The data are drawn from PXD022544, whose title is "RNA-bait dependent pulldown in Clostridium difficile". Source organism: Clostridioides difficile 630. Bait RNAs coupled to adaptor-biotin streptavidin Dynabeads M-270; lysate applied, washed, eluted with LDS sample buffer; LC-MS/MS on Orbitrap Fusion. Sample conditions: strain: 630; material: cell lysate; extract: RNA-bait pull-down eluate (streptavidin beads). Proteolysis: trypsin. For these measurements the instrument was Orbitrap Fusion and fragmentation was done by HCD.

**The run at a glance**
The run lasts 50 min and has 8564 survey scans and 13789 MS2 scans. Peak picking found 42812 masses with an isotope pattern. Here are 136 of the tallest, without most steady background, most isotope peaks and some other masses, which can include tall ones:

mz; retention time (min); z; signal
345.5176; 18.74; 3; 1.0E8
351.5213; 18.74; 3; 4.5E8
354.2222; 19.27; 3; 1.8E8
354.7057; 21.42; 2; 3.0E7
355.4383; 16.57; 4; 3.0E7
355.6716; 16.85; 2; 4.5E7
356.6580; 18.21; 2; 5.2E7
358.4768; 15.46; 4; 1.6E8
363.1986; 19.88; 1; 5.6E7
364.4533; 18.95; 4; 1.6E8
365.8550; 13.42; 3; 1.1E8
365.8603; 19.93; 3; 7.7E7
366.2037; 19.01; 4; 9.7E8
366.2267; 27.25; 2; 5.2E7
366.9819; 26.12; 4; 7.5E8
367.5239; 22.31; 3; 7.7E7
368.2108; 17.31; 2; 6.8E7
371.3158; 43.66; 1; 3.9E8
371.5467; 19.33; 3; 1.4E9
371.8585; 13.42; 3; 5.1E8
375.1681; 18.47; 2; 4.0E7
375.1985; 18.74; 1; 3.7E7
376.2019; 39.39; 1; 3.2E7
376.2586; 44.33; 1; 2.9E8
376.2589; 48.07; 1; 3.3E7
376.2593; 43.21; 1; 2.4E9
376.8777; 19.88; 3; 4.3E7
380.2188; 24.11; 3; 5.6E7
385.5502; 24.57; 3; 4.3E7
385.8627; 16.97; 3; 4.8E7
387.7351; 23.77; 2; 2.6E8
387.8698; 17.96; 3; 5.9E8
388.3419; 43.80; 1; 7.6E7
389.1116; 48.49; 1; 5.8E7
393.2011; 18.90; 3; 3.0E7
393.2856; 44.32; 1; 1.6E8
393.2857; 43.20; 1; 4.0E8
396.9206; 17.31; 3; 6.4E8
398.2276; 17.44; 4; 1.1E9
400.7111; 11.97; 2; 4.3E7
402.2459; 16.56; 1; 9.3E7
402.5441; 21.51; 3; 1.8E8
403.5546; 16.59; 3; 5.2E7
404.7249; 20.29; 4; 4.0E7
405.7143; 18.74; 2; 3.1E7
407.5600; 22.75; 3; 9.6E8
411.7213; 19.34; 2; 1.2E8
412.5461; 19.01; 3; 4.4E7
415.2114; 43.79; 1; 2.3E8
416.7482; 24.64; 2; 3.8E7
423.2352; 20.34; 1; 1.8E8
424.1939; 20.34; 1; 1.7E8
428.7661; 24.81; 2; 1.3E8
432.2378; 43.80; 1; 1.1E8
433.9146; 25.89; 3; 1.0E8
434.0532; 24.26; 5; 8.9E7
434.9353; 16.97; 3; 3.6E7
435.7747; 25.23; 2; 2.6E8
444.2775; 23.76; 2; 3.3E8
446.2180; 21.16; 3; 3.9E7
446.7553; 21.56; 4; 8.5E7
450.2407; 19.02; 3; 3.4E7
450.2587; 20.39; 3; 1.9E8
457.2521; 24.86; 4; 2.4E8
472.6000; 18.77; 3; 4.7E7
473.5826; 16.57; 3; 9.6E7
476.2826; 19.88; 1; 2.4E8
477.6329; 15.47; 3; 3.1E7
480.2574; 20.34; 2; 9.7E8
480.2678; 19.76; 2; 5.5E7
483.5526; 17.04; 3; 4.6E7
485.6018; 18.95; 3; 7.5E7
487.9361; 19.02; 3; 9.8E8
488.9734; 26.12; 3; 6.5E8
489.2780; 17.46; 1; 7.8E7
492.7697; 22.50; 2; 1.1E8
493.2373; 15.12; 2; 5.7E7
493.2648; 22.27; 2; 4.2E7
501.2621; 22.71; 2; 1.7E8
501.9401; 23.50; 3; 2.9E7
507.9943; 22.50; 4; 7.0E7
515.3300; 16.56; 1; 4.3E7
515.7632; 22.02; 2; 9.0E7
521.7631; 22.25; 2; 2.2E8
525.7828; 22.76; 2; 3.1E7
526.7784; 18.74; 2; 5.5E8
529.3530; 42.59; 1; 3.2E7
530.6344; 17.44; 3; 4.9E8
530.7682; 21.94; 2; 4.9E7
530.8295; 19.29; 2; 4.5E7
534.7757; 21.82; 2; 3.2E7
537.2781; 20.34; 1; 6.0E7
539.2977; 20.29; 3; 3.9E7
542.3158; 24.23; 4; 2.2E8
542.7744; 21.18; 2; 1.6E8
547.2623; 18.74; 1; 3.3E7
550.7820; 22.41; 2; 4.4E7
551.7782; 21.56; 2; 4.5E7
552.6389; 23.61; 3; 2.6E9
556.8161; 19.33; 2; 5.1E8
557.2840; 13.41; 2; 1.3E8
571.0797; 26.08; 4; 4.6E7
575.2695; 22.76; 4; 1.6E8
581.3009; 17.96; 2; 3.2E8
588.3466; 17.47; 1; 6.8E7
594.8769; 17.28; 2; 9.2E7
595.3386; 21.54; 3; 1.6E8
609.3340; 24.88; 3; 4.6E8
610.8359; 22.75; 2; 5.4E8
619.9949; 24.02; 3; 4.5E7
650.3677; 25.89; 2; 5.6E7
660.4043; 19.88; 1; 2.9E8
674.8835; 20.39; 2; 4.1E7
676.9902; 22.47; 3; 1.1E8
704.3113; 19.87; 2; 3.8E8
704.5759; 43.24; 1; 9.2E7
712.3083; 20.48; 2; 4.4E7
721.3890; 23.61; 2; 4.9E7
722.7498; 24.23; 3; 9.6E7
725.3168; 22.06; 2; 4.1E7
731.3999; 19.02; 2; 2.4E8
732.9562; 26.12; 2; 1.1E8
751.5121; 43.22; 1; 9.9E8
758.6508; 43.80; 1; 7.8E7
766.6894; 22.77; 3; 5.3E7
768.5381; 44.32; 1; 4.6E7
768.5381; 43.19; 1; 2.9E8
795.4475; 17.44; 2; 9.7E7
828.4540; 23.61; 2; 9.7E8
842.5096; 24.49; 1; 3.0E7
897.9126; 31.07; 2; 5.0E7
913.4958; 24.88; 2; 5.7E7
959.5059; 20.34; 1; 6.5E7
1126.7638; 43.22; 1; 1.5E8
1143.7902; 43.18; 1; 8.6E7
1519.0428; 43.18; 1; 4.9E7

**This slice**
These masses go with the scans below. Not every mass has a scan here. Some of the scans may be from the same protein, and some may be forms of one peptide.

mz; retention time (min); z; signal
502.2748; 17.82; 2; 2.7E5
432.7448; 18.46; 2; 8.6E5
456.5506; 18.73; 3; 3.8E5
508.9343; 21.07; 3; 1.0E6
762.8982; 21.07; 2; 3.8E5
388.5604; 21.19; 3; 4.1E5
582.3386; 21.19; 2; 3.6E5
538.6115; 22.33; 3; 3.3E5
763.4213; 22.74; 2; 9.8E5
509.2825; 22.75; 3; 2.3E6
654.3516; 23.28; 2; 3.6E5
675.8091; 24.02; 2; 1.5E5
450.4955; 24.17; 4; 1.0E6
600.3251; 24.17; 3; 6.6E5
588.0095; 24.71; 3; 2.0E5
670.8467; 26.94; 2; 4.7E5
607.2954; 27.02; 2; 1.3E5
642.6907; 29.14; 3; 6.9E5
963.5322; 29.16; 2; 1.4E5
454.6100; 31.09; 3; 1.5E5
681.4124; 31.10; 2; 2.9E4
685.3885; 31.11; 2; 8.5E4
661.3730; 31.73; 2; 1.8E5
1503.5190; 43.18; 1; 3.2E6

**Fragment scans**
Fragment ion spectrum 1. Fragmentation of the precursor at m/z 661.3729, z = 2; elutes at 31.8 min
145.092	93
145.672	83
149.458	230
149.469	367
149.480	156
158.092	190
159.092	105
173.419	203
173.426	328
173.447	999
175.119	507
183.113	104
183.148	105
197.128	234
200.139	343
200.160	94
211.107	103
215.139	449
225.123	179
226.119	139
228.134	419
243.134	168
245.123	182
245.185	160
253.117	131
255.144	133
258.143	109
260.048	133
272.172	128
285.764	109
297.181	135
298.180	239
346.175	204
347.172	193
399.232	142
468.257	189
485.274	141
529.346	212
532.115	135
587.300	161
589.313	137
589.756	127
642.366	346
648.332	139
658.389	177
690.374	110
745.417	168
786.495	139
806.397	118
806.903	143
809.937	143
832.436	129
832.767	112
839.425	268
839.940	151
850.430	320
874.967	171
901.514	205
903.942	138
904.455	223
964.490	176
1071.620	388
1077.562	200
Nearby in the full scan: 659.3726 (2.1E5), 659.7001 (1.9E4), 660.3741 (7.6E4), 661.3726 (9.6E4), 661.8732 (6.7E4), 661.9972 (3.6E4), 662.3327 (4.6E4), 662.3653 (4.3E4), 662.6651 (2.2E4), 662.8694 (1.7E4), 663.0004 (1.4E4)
Labelled peaks: 245.185 y2 | 228.134 b2 | 485.274 b4 | 648.332 b5 | 850.430 b7 | 1077.562 b9 | 211.107 b2-NH3 | 200.139 a2
Putative IDs:
#1 INKEYTTLNIL	0.98
From: ATP-dependent DNA helicase PcrA (pcrA, Q18D66)

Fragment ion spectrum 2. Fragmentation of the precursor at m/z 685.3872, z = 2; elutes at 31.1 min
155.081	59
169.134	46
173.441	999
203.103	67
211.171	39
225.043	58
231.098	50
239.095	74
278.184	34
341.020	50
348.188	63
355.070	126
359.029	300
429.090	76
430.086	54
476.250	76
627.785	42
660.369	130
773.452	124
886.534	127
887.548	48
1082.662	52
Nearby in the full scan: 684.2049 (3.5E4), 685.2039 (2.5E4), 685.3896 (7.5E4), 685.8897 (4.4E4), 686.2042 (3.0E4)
Labelled peaks: 348.188 y4 | 476.250 y6 | 660.369 y8 | 773.452 y9 | 886.534 y10 | 1082.662 y12 | 231.098 b2 | 203.103 a2
Putative IDs:
#1 TEGPVLILAGAGSGK	0.99
From: ATP-dependent DNA helicase PcrA (pcrA, Q18D66)

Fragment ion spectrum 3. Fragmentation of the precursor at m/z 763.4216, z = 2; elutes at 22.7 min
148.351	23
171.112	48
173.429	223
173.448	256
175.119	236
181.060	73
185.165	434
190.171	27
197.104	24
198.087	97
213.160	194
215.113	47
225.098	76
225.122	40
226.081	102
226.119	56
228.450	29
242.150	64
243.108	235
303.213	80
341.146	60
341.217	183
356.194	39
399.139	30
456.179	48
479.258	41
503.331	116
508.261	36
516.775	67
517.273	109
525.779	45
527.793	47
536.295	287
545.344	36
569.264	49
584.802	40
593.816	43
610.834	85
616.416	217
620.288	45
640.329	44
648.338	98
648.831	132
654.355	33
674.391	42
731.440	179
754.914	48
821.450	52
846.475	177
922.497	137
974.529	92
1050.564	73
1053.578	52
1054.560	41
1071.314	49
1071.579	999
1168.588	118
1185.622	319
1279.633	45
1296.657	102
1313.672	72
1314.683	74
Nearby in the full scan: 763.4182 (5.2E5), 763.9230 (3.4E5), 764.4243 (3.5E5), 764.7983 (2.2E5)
Labelled peaks: 175.119 y1 | 303.213 y2 | 503.331 y4 | 616.416 y5 | 731.440 y6 | 846.475 y7 | 974.529 y8 | 1071.579 y9 | 536.295 y9++ | 1185.622 y10 | 1313.672 y11 | 213.160 b2 | 341.217 b3 | 479.258 y8-NH3++ | 1053.578 y9-H2O | 1054.560 y9-NH3 | 1168.588 y10-NH3 | 584.802 y10-NH3++ | 1296.657 y11-NH3 | 648.338 y11-H2O++ | 648.831 y11-NH3++ | 185.165 a2 | 754.914 precursor-NH3++ | 215.113 int. QN-CO | 226.119 int. PQ | 242.150 int. IQ | 243.108 int. QN | 341.146 int. PQD | 356.194 int. IQN | 1314.683 y11 isotope
Putative IDs:
#1 VIQNPQDDISIKR	0.99
From: ATP-dependent DNA helicase PcrA (pcrA, Q18D66)

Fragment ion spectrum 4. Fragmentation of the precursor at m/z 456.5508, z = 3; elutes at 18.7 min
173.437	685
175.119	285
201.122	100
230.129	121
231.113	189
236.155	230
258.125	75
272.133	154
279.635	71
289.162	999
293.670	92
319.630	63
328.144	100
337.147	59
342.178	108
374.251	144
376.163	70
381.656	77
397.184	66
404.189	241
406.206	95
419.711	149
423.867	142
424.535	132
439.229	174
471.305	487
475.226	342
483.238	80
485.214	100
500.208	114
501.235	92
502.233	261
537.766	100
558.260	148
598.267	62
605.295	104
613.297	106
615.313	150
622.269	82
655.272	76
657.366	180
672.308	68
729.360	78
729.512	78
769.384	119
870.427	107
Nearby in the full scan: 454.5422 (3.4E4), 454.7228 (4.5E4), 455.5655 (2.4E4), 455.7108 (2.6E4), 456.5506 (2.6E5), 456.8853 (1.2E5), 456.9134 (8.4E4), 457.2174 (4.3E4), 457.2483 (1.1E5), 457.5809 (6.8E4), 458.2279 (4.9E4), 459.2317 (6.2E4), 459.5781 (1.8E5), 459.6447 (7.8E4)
Labelled peaks: 175.119 y1 | 289.162 y2 | 404.189 y3 | 475.226 y4 | 272.133 y2-NH3 | 558.260 y5-CH4SO | 672.308 y6-CH4SO | 258.125 b2-H2O | 502.233 b4-NH3 | 615.313 b5-NH3 | 729.360 b6-NH3
Putative IDs:
#1 QFKDINM[Oxidation]ADNR	0.99
From: ATP-dependent DNA helicase PcrA (pcrA, Q18D66)

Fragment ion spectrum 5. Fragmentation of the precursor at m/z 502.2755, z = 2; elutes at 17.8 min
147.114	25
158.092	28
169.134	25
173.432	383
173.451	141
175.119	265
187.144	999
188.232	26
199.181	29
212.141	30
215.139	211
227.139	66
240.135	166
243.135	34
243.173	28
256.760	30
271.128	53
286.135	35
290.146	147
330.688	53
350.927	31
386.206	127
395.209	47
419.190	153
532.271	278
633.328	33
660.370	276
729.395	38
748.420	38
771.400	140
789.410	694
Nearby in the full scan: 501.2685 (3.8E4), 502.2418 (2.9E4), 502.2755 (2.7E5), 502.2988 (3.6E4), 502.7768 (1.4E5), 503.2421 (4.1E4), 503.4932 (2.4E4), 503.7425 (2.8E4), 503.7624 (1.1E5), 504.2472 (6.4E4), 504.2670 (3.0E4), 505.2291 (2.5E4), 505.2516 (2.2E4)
Labelled peaks: 175.119 y1 | 290.146 y2 | 419.190 y3 | 532.271 y4 | 660.370 y5 | 330.688 y5++ | 789.410 y6 | 395.209 y6++ | 215.139 b2 | 158.092 y1-NH3 | 771.400 y6-H2O | 386.206 y6-H2O++ | 187.144 a2 | 243.135 int. IE
Putative IDs:
#1 TIEKIEDR	0.99
From: ATP-dependent DNA helicase PcrA (pcrA, Q18D66)

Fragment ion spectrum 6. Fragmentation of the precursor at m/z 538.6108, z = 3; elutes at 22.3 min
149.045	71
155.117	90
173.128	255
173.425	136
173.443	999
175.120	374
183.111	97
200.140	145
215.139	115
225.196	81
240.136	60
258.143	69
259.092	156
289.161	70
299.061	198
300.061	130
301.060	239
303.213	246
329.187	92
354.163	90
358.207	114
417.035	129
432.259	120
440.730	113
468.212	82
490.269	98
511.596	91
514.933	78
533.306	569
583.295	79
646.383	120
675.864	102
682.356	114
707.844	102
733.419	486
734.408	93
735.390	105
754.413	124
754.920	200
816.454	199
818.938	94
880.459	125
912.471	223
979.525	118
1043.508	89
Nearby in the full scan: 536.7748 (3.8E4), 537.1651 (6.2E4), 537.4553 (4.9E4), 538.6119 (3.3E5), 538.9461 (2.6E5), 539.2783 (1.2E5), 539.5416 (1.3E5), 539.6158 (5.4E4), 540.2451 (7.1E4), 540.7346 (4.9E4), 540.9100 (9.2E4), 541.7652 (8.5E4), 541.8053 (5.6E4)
Labelled peaks: 175.120 y1 | 303.213 y2 | 432.259 y3 | 533.306 y4 | 646.383 y5 | 733.419 y6 | 880.459 y7 | 440.730 y7++ | 1043.508 y8 | 707.844 y11++ | 514.933 y12+++ | 200.140 b2 | 329.187 b3 | 358.207 y6-H2O++ | 816.454 y7-CH4SO | 979.525 y8-CH4SO | 183.111 b2-NH3
Putative IDs:
#1 AKEELYM[Oxidation]SLTEKR	0.99
From: ATP-dependent DNA helicase PcrA (pcrA, Q18D66)

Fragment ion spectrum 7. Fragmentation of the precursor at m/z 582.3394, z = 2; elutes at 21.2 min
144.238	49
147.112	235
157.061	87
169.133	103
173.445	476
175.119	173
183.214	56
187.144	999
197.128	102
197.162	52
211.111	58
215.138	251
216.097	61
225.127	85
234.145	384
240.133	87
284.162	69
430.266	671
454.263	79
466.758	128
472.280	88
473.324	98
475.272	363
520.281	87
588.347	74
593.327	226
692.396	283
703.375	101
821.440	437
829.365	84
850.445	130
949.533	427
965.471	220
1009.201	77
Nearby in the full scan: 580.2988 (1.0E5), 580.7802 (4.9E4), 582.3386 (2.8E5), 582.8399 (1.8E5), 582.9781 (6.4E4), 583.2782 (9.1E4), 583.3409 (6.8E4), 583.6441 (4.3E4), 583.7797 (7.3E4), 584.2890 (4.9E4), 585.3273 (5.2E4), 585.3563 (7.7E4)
Labelled peaks: 147.112 y1 | 234.145 y2 | 430.266 y4 | 593.327 y5 | 692.396 y6 | 821.440 y7 | 949.533 y8 | 475.272 y8++ | 215.138 b2 | 472.280 b4 | 466.758 y8-NH3++ | 197.128 b2-H2O | 454.263 b4-H2O | 187.144 a2 | 284.162 int. PVS
Putative IDs:
#1 TIKEVYPVSK	0.99
From: ATP-dependent DNA helicase PcrA (pcrA, Q18D66)

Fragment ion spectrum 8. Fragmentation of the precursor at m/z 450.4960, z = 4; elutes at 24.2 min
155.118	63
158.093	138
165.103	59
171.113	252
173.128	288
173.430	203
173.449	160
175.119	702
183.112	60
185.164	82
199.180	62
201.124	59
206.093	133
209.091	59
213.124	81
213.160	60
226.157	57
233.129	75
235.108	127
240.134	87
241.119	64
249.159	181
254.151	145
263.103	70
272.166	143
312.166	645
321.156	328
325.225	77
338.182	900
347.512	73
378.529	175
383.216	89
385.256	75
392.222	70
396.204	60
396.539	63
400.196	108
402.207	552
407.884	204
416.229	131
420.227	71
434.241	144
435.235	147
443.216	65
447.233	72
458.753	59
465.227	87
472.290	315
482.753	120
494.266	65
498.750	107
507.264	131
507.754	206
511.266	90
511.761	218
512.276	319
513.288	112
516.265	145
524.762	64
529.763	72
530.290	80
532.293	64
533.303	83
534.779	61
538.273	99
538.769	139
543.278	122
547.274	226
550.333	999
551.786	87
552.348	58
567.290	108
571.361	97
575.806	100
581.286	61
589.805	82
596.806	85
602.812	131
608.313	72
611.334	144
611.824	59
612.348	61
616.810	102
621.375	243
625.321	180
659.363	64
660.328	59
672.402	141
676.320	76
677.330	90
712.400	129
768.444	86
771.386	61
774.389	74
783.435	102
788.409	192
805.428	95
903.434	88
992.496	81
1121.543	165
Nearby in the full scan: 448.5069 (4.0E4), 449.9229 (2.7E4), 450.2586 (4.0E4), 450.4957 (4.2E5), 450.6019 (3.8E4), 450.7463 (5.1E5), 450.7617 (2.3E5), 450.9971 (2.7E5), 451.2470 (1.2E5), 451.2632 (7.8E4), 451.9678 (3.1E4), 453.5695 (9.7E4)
Labelled peaks: 175.119 y1 | 338.182 y2 | 550.333 y4 | 621.375 y5 | 768.444 y6 | 788.409 b6 | 458.753 b7++ | 516.265 b8++ | 589.805 b9++ | 625.321 b10++ | 158.093 y1-NH3 | 321.156 y2-NH3 | 434.241 y3-NH3 | 533.303 y4-NH3 | 240.134 b2-H2O | 241.119 b2-NH3 | 511.266 b4-NH3 | 608.313 b5-NH3 | 771.386 b6-NH3 | 507.264 b8-H2O++ | 507.754 b8-NH3++ | 581.286 b9-NH3++ | 616.810 b10-NH3++ | 400.196 int. ENR
Putative IDs:
#1 KENRPYKDFAVLYR	0.99
From: ATP-dependent DNA helicase PcrA (pcrA, Q18D66)

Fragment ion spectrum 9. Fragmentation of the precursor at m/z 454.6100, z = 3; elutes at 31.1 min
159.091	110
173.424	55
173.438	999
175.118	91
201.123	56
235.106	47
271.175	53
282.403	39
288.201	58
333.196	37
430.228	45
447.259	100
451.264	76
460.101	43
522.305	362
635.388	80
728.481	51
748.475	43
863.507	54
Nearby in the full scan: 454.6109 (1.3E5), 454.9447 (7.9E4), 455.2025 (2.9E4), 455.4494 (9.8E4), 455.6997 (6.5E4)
Labelled peaks: 175.118 y1 | 288.201 y2 | 451.264 y3 | 522.305 y4 | 635.388 y5 | 748.475 y6 | 863.507 y7 | 271.175 y2-NH3
Putative IDs:
#1 KEIKDLLAYLR	0.99
From: ATP-dependent DNA helicase PcrA (pcrA, Q18D66)

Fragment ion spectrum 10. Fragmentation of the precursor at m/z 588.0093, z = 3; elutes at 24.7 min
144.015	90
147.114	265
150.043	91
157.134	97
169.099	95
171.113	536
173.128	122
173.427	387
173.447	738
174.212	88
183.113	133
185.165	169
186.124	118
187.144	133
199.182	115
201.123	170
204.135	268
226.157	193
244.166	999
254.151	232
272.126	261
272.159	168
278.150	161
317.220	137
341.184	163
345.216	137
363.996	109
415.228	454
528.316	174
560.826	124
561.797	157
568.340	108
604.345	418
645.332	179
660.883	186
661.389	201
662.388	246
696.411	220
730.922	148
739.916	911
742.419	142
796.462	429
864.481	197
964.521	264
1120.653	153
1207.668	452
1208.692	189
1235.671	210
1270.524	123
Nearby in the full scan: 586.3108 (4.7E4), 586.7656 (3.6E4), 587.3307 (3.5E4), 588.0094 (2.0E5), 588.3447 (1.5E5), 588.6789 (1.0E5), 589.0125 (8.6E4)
Labelled peaks: 147.114 y1 | 244.166 y2 | 345.216 y3 | 864.481 y7 | 1120.653 y10 | 560.826 y10++ | 1207.668 y11 | 604.345 y11++ | 660.883 y12++ | 696.411 y13++ | 739.916 y14++ | 796.462 y15++ | 171.113 b2 | 226.157 y2-H2O | 730.922 y14-H2O++ | 173.128 int. IS-CO | 183.113 int. IS-H2O | 201.123 int. IS | 661.389 y12++ isotope
Putative IDs:
#1 AVISAISGAKDKLYTPK	0.99
From: ATP-dependent DNA helicase PcrA (pcrA, Q18D66)

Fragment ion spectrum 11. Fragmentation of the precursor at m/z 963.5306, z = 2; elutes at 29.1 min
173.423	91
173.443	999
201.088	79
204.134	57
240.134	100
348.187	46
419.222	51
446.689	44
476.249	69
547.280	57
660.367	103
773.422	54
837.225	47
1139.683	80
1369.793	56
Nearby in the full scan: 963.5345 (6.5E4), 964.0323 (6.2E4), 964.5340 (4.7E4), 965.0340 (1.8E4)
Against scan 2, this peptide measures about 556.29 Da heavier. Recurring here: that scan's y4, y6 and y8.
Labelled peaks: 204.134 y2 | 348.187 y4 | 419.222 y5 | 476.249 y6 | 547.280 y7 | 660.367 y8 | 1139.683 y13 | 1369.793 y15 | 201.088 b2
Putative IDs:
#1 EAVEKTEGPVLILAGAGSGK	0.90
From: ATP-dependent DNA helicase PcrA (pcrA, Q18D66)

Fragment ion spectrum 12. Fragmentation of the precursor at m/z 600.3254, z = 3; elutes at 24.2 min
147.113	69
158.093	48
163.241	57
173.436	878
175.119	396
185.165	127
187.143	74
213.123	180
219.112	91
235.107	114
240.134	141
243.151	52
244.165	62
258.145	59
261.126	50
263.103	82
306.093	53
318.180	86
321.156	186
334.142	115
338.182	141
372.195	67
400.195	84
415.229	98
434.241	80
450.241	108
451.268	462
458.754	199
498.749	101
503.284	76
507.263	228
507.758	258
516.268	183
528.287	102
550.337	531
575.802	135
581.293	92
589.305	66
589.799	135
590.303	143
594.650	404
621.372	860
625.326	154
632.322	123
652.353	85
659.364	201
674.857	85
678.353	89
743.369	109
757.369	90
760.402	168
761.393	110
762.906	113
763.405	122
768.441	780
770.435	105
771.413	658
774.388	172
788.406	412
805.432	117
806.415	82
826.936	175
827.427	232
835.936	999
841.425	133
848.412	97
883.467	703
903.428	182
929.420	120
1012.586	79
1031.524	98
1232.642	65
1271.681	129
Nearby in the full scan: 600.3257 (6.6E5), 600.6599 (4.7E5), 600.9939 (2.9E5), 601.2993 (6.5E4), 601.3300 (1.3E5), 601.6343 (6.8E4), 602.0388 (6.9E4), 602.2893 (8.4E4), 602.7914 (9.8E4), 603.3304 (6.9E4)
The same neutral mass as scan 8, in a different charge state and at about the same time. Recurring here: scan 8's b8++, b9++, b10++, y1, y2, y4, y5 and y6.
Labelled peaks: 175.119 y1 | 338.182 y2 | 451.268 y3 | 550.337 y4 | 621.372 y5 | 768.441 y6 | 883.467 y7 | 1271.681 y10 | 771.413 y12++ | 835.936 y13++ | 258.145 b2 | 528.287 b4 | 788.406 b6 | 458.754 b7++ | 1031.524 b8 | 516.268 b8++ | 589.799 b9++ | 625.326 b10++ | 674.857 b11++ | 158.093 y1-NH3 | 321.156 y2-NH3 | 434.241 y3-NH3 | 762.906 y12-NH3++ | 826.936 y13-H2O++ | 827.427 y13-NH3++ | 240.134 b2-H2O | 450.241 b7-NH3++ | 507.263 b8-H2O++ | 507.758 b8-NH3++ | 581.293 b9-NH3++ | 594.650 precursor-NH3+++ | 219.112 int. FA | 235.107 int. DF-CO | 261.126 int. PY | 263.103 int. DF | 318.180 int. FAV | 334.142 int. DFA | 400.195 int. ENR | 590.303 b9++ isotope | 763.405 y12-NH3++ isotope
Putative IDs:
#1 KENRPYKDFAVLYR	0.99
From: ATP-dependent DNA helicase PcrA (pcrA, Q18D66)

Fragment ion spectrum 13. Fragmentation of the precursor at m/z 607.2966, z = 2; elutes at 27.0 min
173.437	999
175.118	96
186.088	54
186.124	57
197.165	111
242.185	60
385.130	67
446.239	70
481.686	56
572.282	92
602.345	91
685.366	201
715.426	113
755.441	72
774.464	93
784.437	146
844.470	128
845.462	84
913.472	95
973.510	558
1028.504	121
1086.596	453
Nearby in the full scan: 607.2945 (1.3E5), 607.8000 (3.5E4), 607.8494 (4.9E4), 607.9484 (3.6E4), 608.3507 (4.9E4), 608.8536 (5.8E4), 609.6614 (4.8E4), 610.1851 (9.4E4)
Labelled peaks: 175.118 y1 | 572.282 y4 | 685.366 y5 | 784.437 y6 | 913.472 y7 | 1028.504 y8 | 186.088 b2
Putative IDs:
#1 ANDEVLAYYR	0.99
From: ATP-dependent DNA helicase PcrA (pcrA, Q18D66)

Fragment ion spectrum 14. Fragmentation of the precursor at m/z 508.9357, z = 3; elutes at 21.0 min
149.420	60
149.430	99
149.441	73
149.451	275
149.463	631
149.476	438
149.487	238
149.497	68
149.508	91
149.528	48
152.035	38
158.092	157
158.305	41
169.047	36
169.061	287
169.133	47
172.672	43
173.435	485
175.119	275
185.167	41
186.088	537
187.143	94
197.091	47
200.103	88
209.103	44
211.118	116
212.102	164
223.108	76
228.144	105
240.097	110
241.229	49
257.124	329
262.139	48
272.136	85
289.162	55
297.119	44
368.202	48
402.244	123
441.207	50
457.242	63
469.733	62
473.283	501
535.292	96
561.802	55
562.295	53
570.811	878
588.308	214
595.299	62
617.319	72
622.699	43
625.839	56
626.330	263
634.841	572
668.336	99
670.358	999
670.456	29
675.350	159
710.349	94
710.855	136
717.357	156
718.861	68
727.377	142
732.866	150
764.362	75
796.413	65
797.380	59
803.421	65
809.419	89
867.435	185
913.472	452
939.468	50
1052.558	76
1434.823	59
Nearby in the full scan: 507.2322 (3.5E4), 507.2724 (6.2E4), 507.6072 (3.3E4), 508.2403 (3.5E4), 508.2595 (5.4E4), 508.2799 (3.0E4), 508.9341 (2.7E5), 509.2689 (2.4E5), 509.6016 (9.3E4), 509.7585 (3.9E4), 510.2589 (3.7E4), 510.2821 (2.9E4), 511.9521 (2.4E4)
Labelled peaks: 175.119 y1 | 289.162 y2 | 402.244 y3 | 473.283 y4 | 588.308 y5 | 717.357 y6 | 913.472 y8 | 457.242 y8++ | 535.292 y9++ | 570.811 y10++ | 634.841 y11++ | 670.358 y12++ | 727.377 y13++ | 186.088 b2 | 257.124 b3 | 272.136 y2-NH3 | 1052.558 y9-NH3 | 561.802 y10-H2O++ | 562.295 y10-NH3++ | 625.839 y11-H2O++ | 626.330 y11-NH3++ | 718.861 y13-NH3++ | 169.061 b2-NH3 | 240.097 b3-NH3 | 595.299 b6-NH3 | 158.092 a2 | 200.103 int. AQ | 228.144 int. AR
Putative IDs:
#1 ANAQARPVEDALNR	0.99
From: ATP-dependent DNA helicase PcrA (pcrA, Q18D66)

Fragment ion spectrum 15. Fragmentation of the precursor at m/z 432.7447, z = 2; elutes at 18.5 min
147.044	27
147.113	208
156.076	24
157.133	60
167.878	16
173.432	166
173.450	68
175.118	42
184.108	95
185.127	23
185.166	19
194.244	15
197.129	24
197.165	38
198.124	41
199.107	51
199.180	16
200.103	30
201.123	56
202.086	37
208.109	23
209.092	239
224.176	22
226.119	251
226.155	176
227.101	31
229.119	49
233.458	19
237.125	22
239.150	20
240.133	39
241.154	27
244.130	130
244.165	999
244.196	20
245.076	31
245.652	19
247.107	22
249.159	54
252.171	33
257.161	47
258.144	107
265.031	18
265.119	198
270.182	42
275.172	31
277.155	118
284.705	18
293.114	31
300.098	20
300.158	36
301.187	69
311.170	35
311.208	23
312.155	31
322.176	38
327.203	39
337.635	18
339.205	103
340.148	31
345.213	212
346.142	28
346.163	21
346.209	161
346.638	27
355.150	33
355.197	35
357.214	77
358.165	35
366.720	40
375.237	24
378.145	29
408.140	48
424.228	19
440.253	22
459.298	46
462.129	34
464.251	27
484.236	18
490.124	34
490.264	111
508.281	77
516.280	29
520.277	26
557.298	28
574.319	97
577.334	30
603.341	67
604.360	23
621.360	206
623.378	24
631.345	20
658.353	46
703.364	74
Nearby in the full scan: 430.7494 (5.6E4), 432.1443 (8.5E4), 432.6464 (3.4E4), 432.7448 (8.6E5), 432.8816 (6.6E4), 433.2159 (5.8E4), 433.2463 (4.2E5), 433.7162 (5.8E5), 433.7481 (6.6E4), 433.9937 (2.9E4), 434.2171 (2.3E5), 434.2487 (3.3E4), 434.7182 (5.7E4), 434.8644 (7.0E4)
Relative to scan 10, the neutral mass is about 897.53 Da lighter. Shared peaks include that scan's y1, y2 and y3.
Labelled peaks: 147.113 y1 | 244.165 y2 | 345.213 y3 | 508.281 y4 | 621.360 y5 | 375.237 y6++ | 244.130 b2 | 357.214 b3 | 520.277 b4 | 311.170 b5++ | 226.155 y2-H2O | 327.203 y3-H2O | 490.264 y4-H2O | 603.341 y5-H2O | 366.720 y6-NH3++ | 226.119 b2-H2O | 227.101 b2-NH3 | 339.205 b3-H2O | 424.228 precursor-NH3++ | 199.107 int. TP | 237.125 int. YT-CO | 247.107 int. YT-H2O | 249.159 int. LY-CO | 265.119 int. YT | 277.155 int. LY
Putative IDs:
#1 DKLYTPK	0.99
From: ATP-dependent DNA helicase PcrA (pcrA, Q18D66)

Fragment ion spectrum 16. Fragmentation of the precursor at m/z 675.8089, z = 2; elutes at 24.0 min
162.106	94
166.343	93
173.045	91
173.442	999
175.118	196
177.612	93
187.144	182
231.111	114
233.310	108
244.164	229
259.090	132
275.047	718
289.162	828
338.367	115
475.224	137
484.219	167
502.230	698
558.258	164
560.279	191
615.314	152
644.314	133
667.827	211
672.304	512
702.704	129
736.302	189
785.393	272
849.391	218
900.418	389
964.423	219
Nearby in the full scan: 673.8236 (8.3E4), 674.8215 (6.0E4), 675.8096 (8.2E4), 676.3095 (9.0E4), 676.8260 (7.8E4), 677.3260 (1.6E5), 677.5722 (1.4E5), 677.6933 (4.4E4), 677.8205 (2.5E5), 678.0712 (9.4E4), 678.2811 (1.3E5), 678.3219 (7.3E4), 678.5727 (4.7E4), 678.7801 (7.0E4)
Against scan 4, the neutral mass is about 17.03 Da lighter. The peaks in common include scan 4's y1, y2 and y4.
Labelled peaks: 175.118 y1 | 289.162 y2 | 475.224 y4 | 736.302 y6 | 849.391 y7 | 964.423 y8 | 502.230 b4 | 615.314 b5 | 672.304 y6-CH4SO | 785.393 y7-CH4SO | 900.418 y8-CH4SO | 484.219 b4-H2O | 231.111 a2
Putative IDs:
#1 [Gln->pyro-Glu]-QFKDINM[Oxidation]ADNR	0.99
From: ATP-dependent DNA helicase PcrA (pcrA, Q18D66)

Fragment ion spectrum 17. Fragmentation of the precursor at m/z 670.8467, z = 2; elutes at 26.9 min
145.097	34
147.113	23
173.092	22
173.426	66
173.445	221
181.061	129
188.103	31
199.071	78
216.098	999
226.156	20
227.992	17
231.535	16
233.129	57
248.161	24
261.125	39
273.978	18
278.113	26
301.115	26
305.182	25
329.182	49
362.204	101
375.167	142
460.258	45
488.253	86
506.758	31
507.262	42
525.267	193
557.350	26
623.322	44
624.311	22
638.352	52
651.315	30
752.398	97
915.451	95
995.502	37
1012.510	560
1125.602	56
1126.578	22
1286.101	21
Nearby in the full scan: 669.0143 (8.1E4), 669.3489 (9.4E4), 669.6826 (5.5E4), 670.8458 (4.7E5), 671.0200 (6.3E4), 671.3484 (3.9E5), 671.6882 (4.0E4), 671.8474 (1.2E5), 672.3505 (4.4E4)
Labelled peaks: 147.113 y1 | 248.161 y2 | 305.182 y3 | 362.204 y4 | 525.267 y5 | 638.352 y6 | 752.398 y7 | 915.451 y8 | 1012.510 y9 | 506.758 y9++ | 1125.602 y10 | 216.098 b2 | 329.182 b3 | 199.071 b2-NH3 | 188.103 a2 | 233.129 int. PY-CO | 261.125 int. PY | 278.113 int. YN | 375.167 int. PYN | 488.253 int. IPYN | 651.315 int. PYNIY
Putative IDs:
#1 SQIPYNIYGGTK	0.99
From: ATP-dependent DNA helicase PcrA (pcrA, Q18D66)

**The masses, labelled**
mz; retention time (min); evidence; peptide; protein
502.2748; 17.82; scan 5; TIEKIEDR; pcrA
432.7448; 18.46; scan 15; DKLYTPK; pcrA
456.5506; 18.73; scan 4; QFKDINM[Oxidation]ADNR; pcrA
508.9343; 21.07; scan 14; ANAQARPVEDALNR; pcrA
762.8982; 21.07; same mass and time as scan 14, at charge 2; ANAQARPVEDALNR; pcrA
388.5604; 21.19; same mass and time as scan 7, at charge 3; TIKEVYPVSK; pcrA
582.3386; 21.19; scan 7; TIKEVYPVSK; pcrA
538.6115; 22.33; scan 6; AKEELYM[Oxidation]SLTEKR; pcrA
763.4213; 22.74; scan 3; VIQNPQDDISIKR; pcrA
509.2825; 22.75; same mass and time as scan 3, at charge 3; VIQNPQDDISIKR; pcrA
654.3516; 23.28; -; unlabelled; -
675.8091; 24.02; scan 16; [Gln->pyro-Glu]-QFKDINM[Oxidation]ADNR; pcrA
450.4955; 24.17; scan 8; KENRPYKDFAVLYR; pcrA
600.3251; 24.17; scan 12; KENRPYKDFAVLYR; pcrA
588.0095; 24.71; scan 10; AVISAISGAKDKLYTPK; pcrA
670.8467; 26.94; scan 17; SQIPYNIYGGTK; pcrA
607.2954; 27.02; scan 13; ANDEVLAYYR; pcrA
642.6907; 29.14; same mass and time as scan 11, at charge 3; EAVEKTEGPVLILAGAGSGK; pcrA
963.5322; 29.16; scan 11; EAVEKTEGPVLILAGAGSGK; pcrA
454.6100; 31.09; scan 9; KEIKDLLAYLR; pcrA
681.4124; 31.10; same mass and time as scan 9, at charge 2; KEIKDLLAYLR; pcrA
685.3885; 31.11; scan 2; TEGPVLILAGAGSGK; pcrA
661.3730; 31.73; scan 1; INKEYTTLNIL; pcrA
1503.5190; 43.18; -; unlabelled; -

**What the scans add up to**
- Scans 1, 2, 3, 4, 5, 6, 7, 8, 9, 10, 11, 12, 13, 14, 15, 16 and 17: 15 peptides of ATP-dependent DNA helicase PcrA (pcrA, Q18D66). These scans cover residues 12-31, 137-164, 200-209, 341-380, 385-408, 421-428, 469-478, 617-629 and 744-754 of its 754 residues.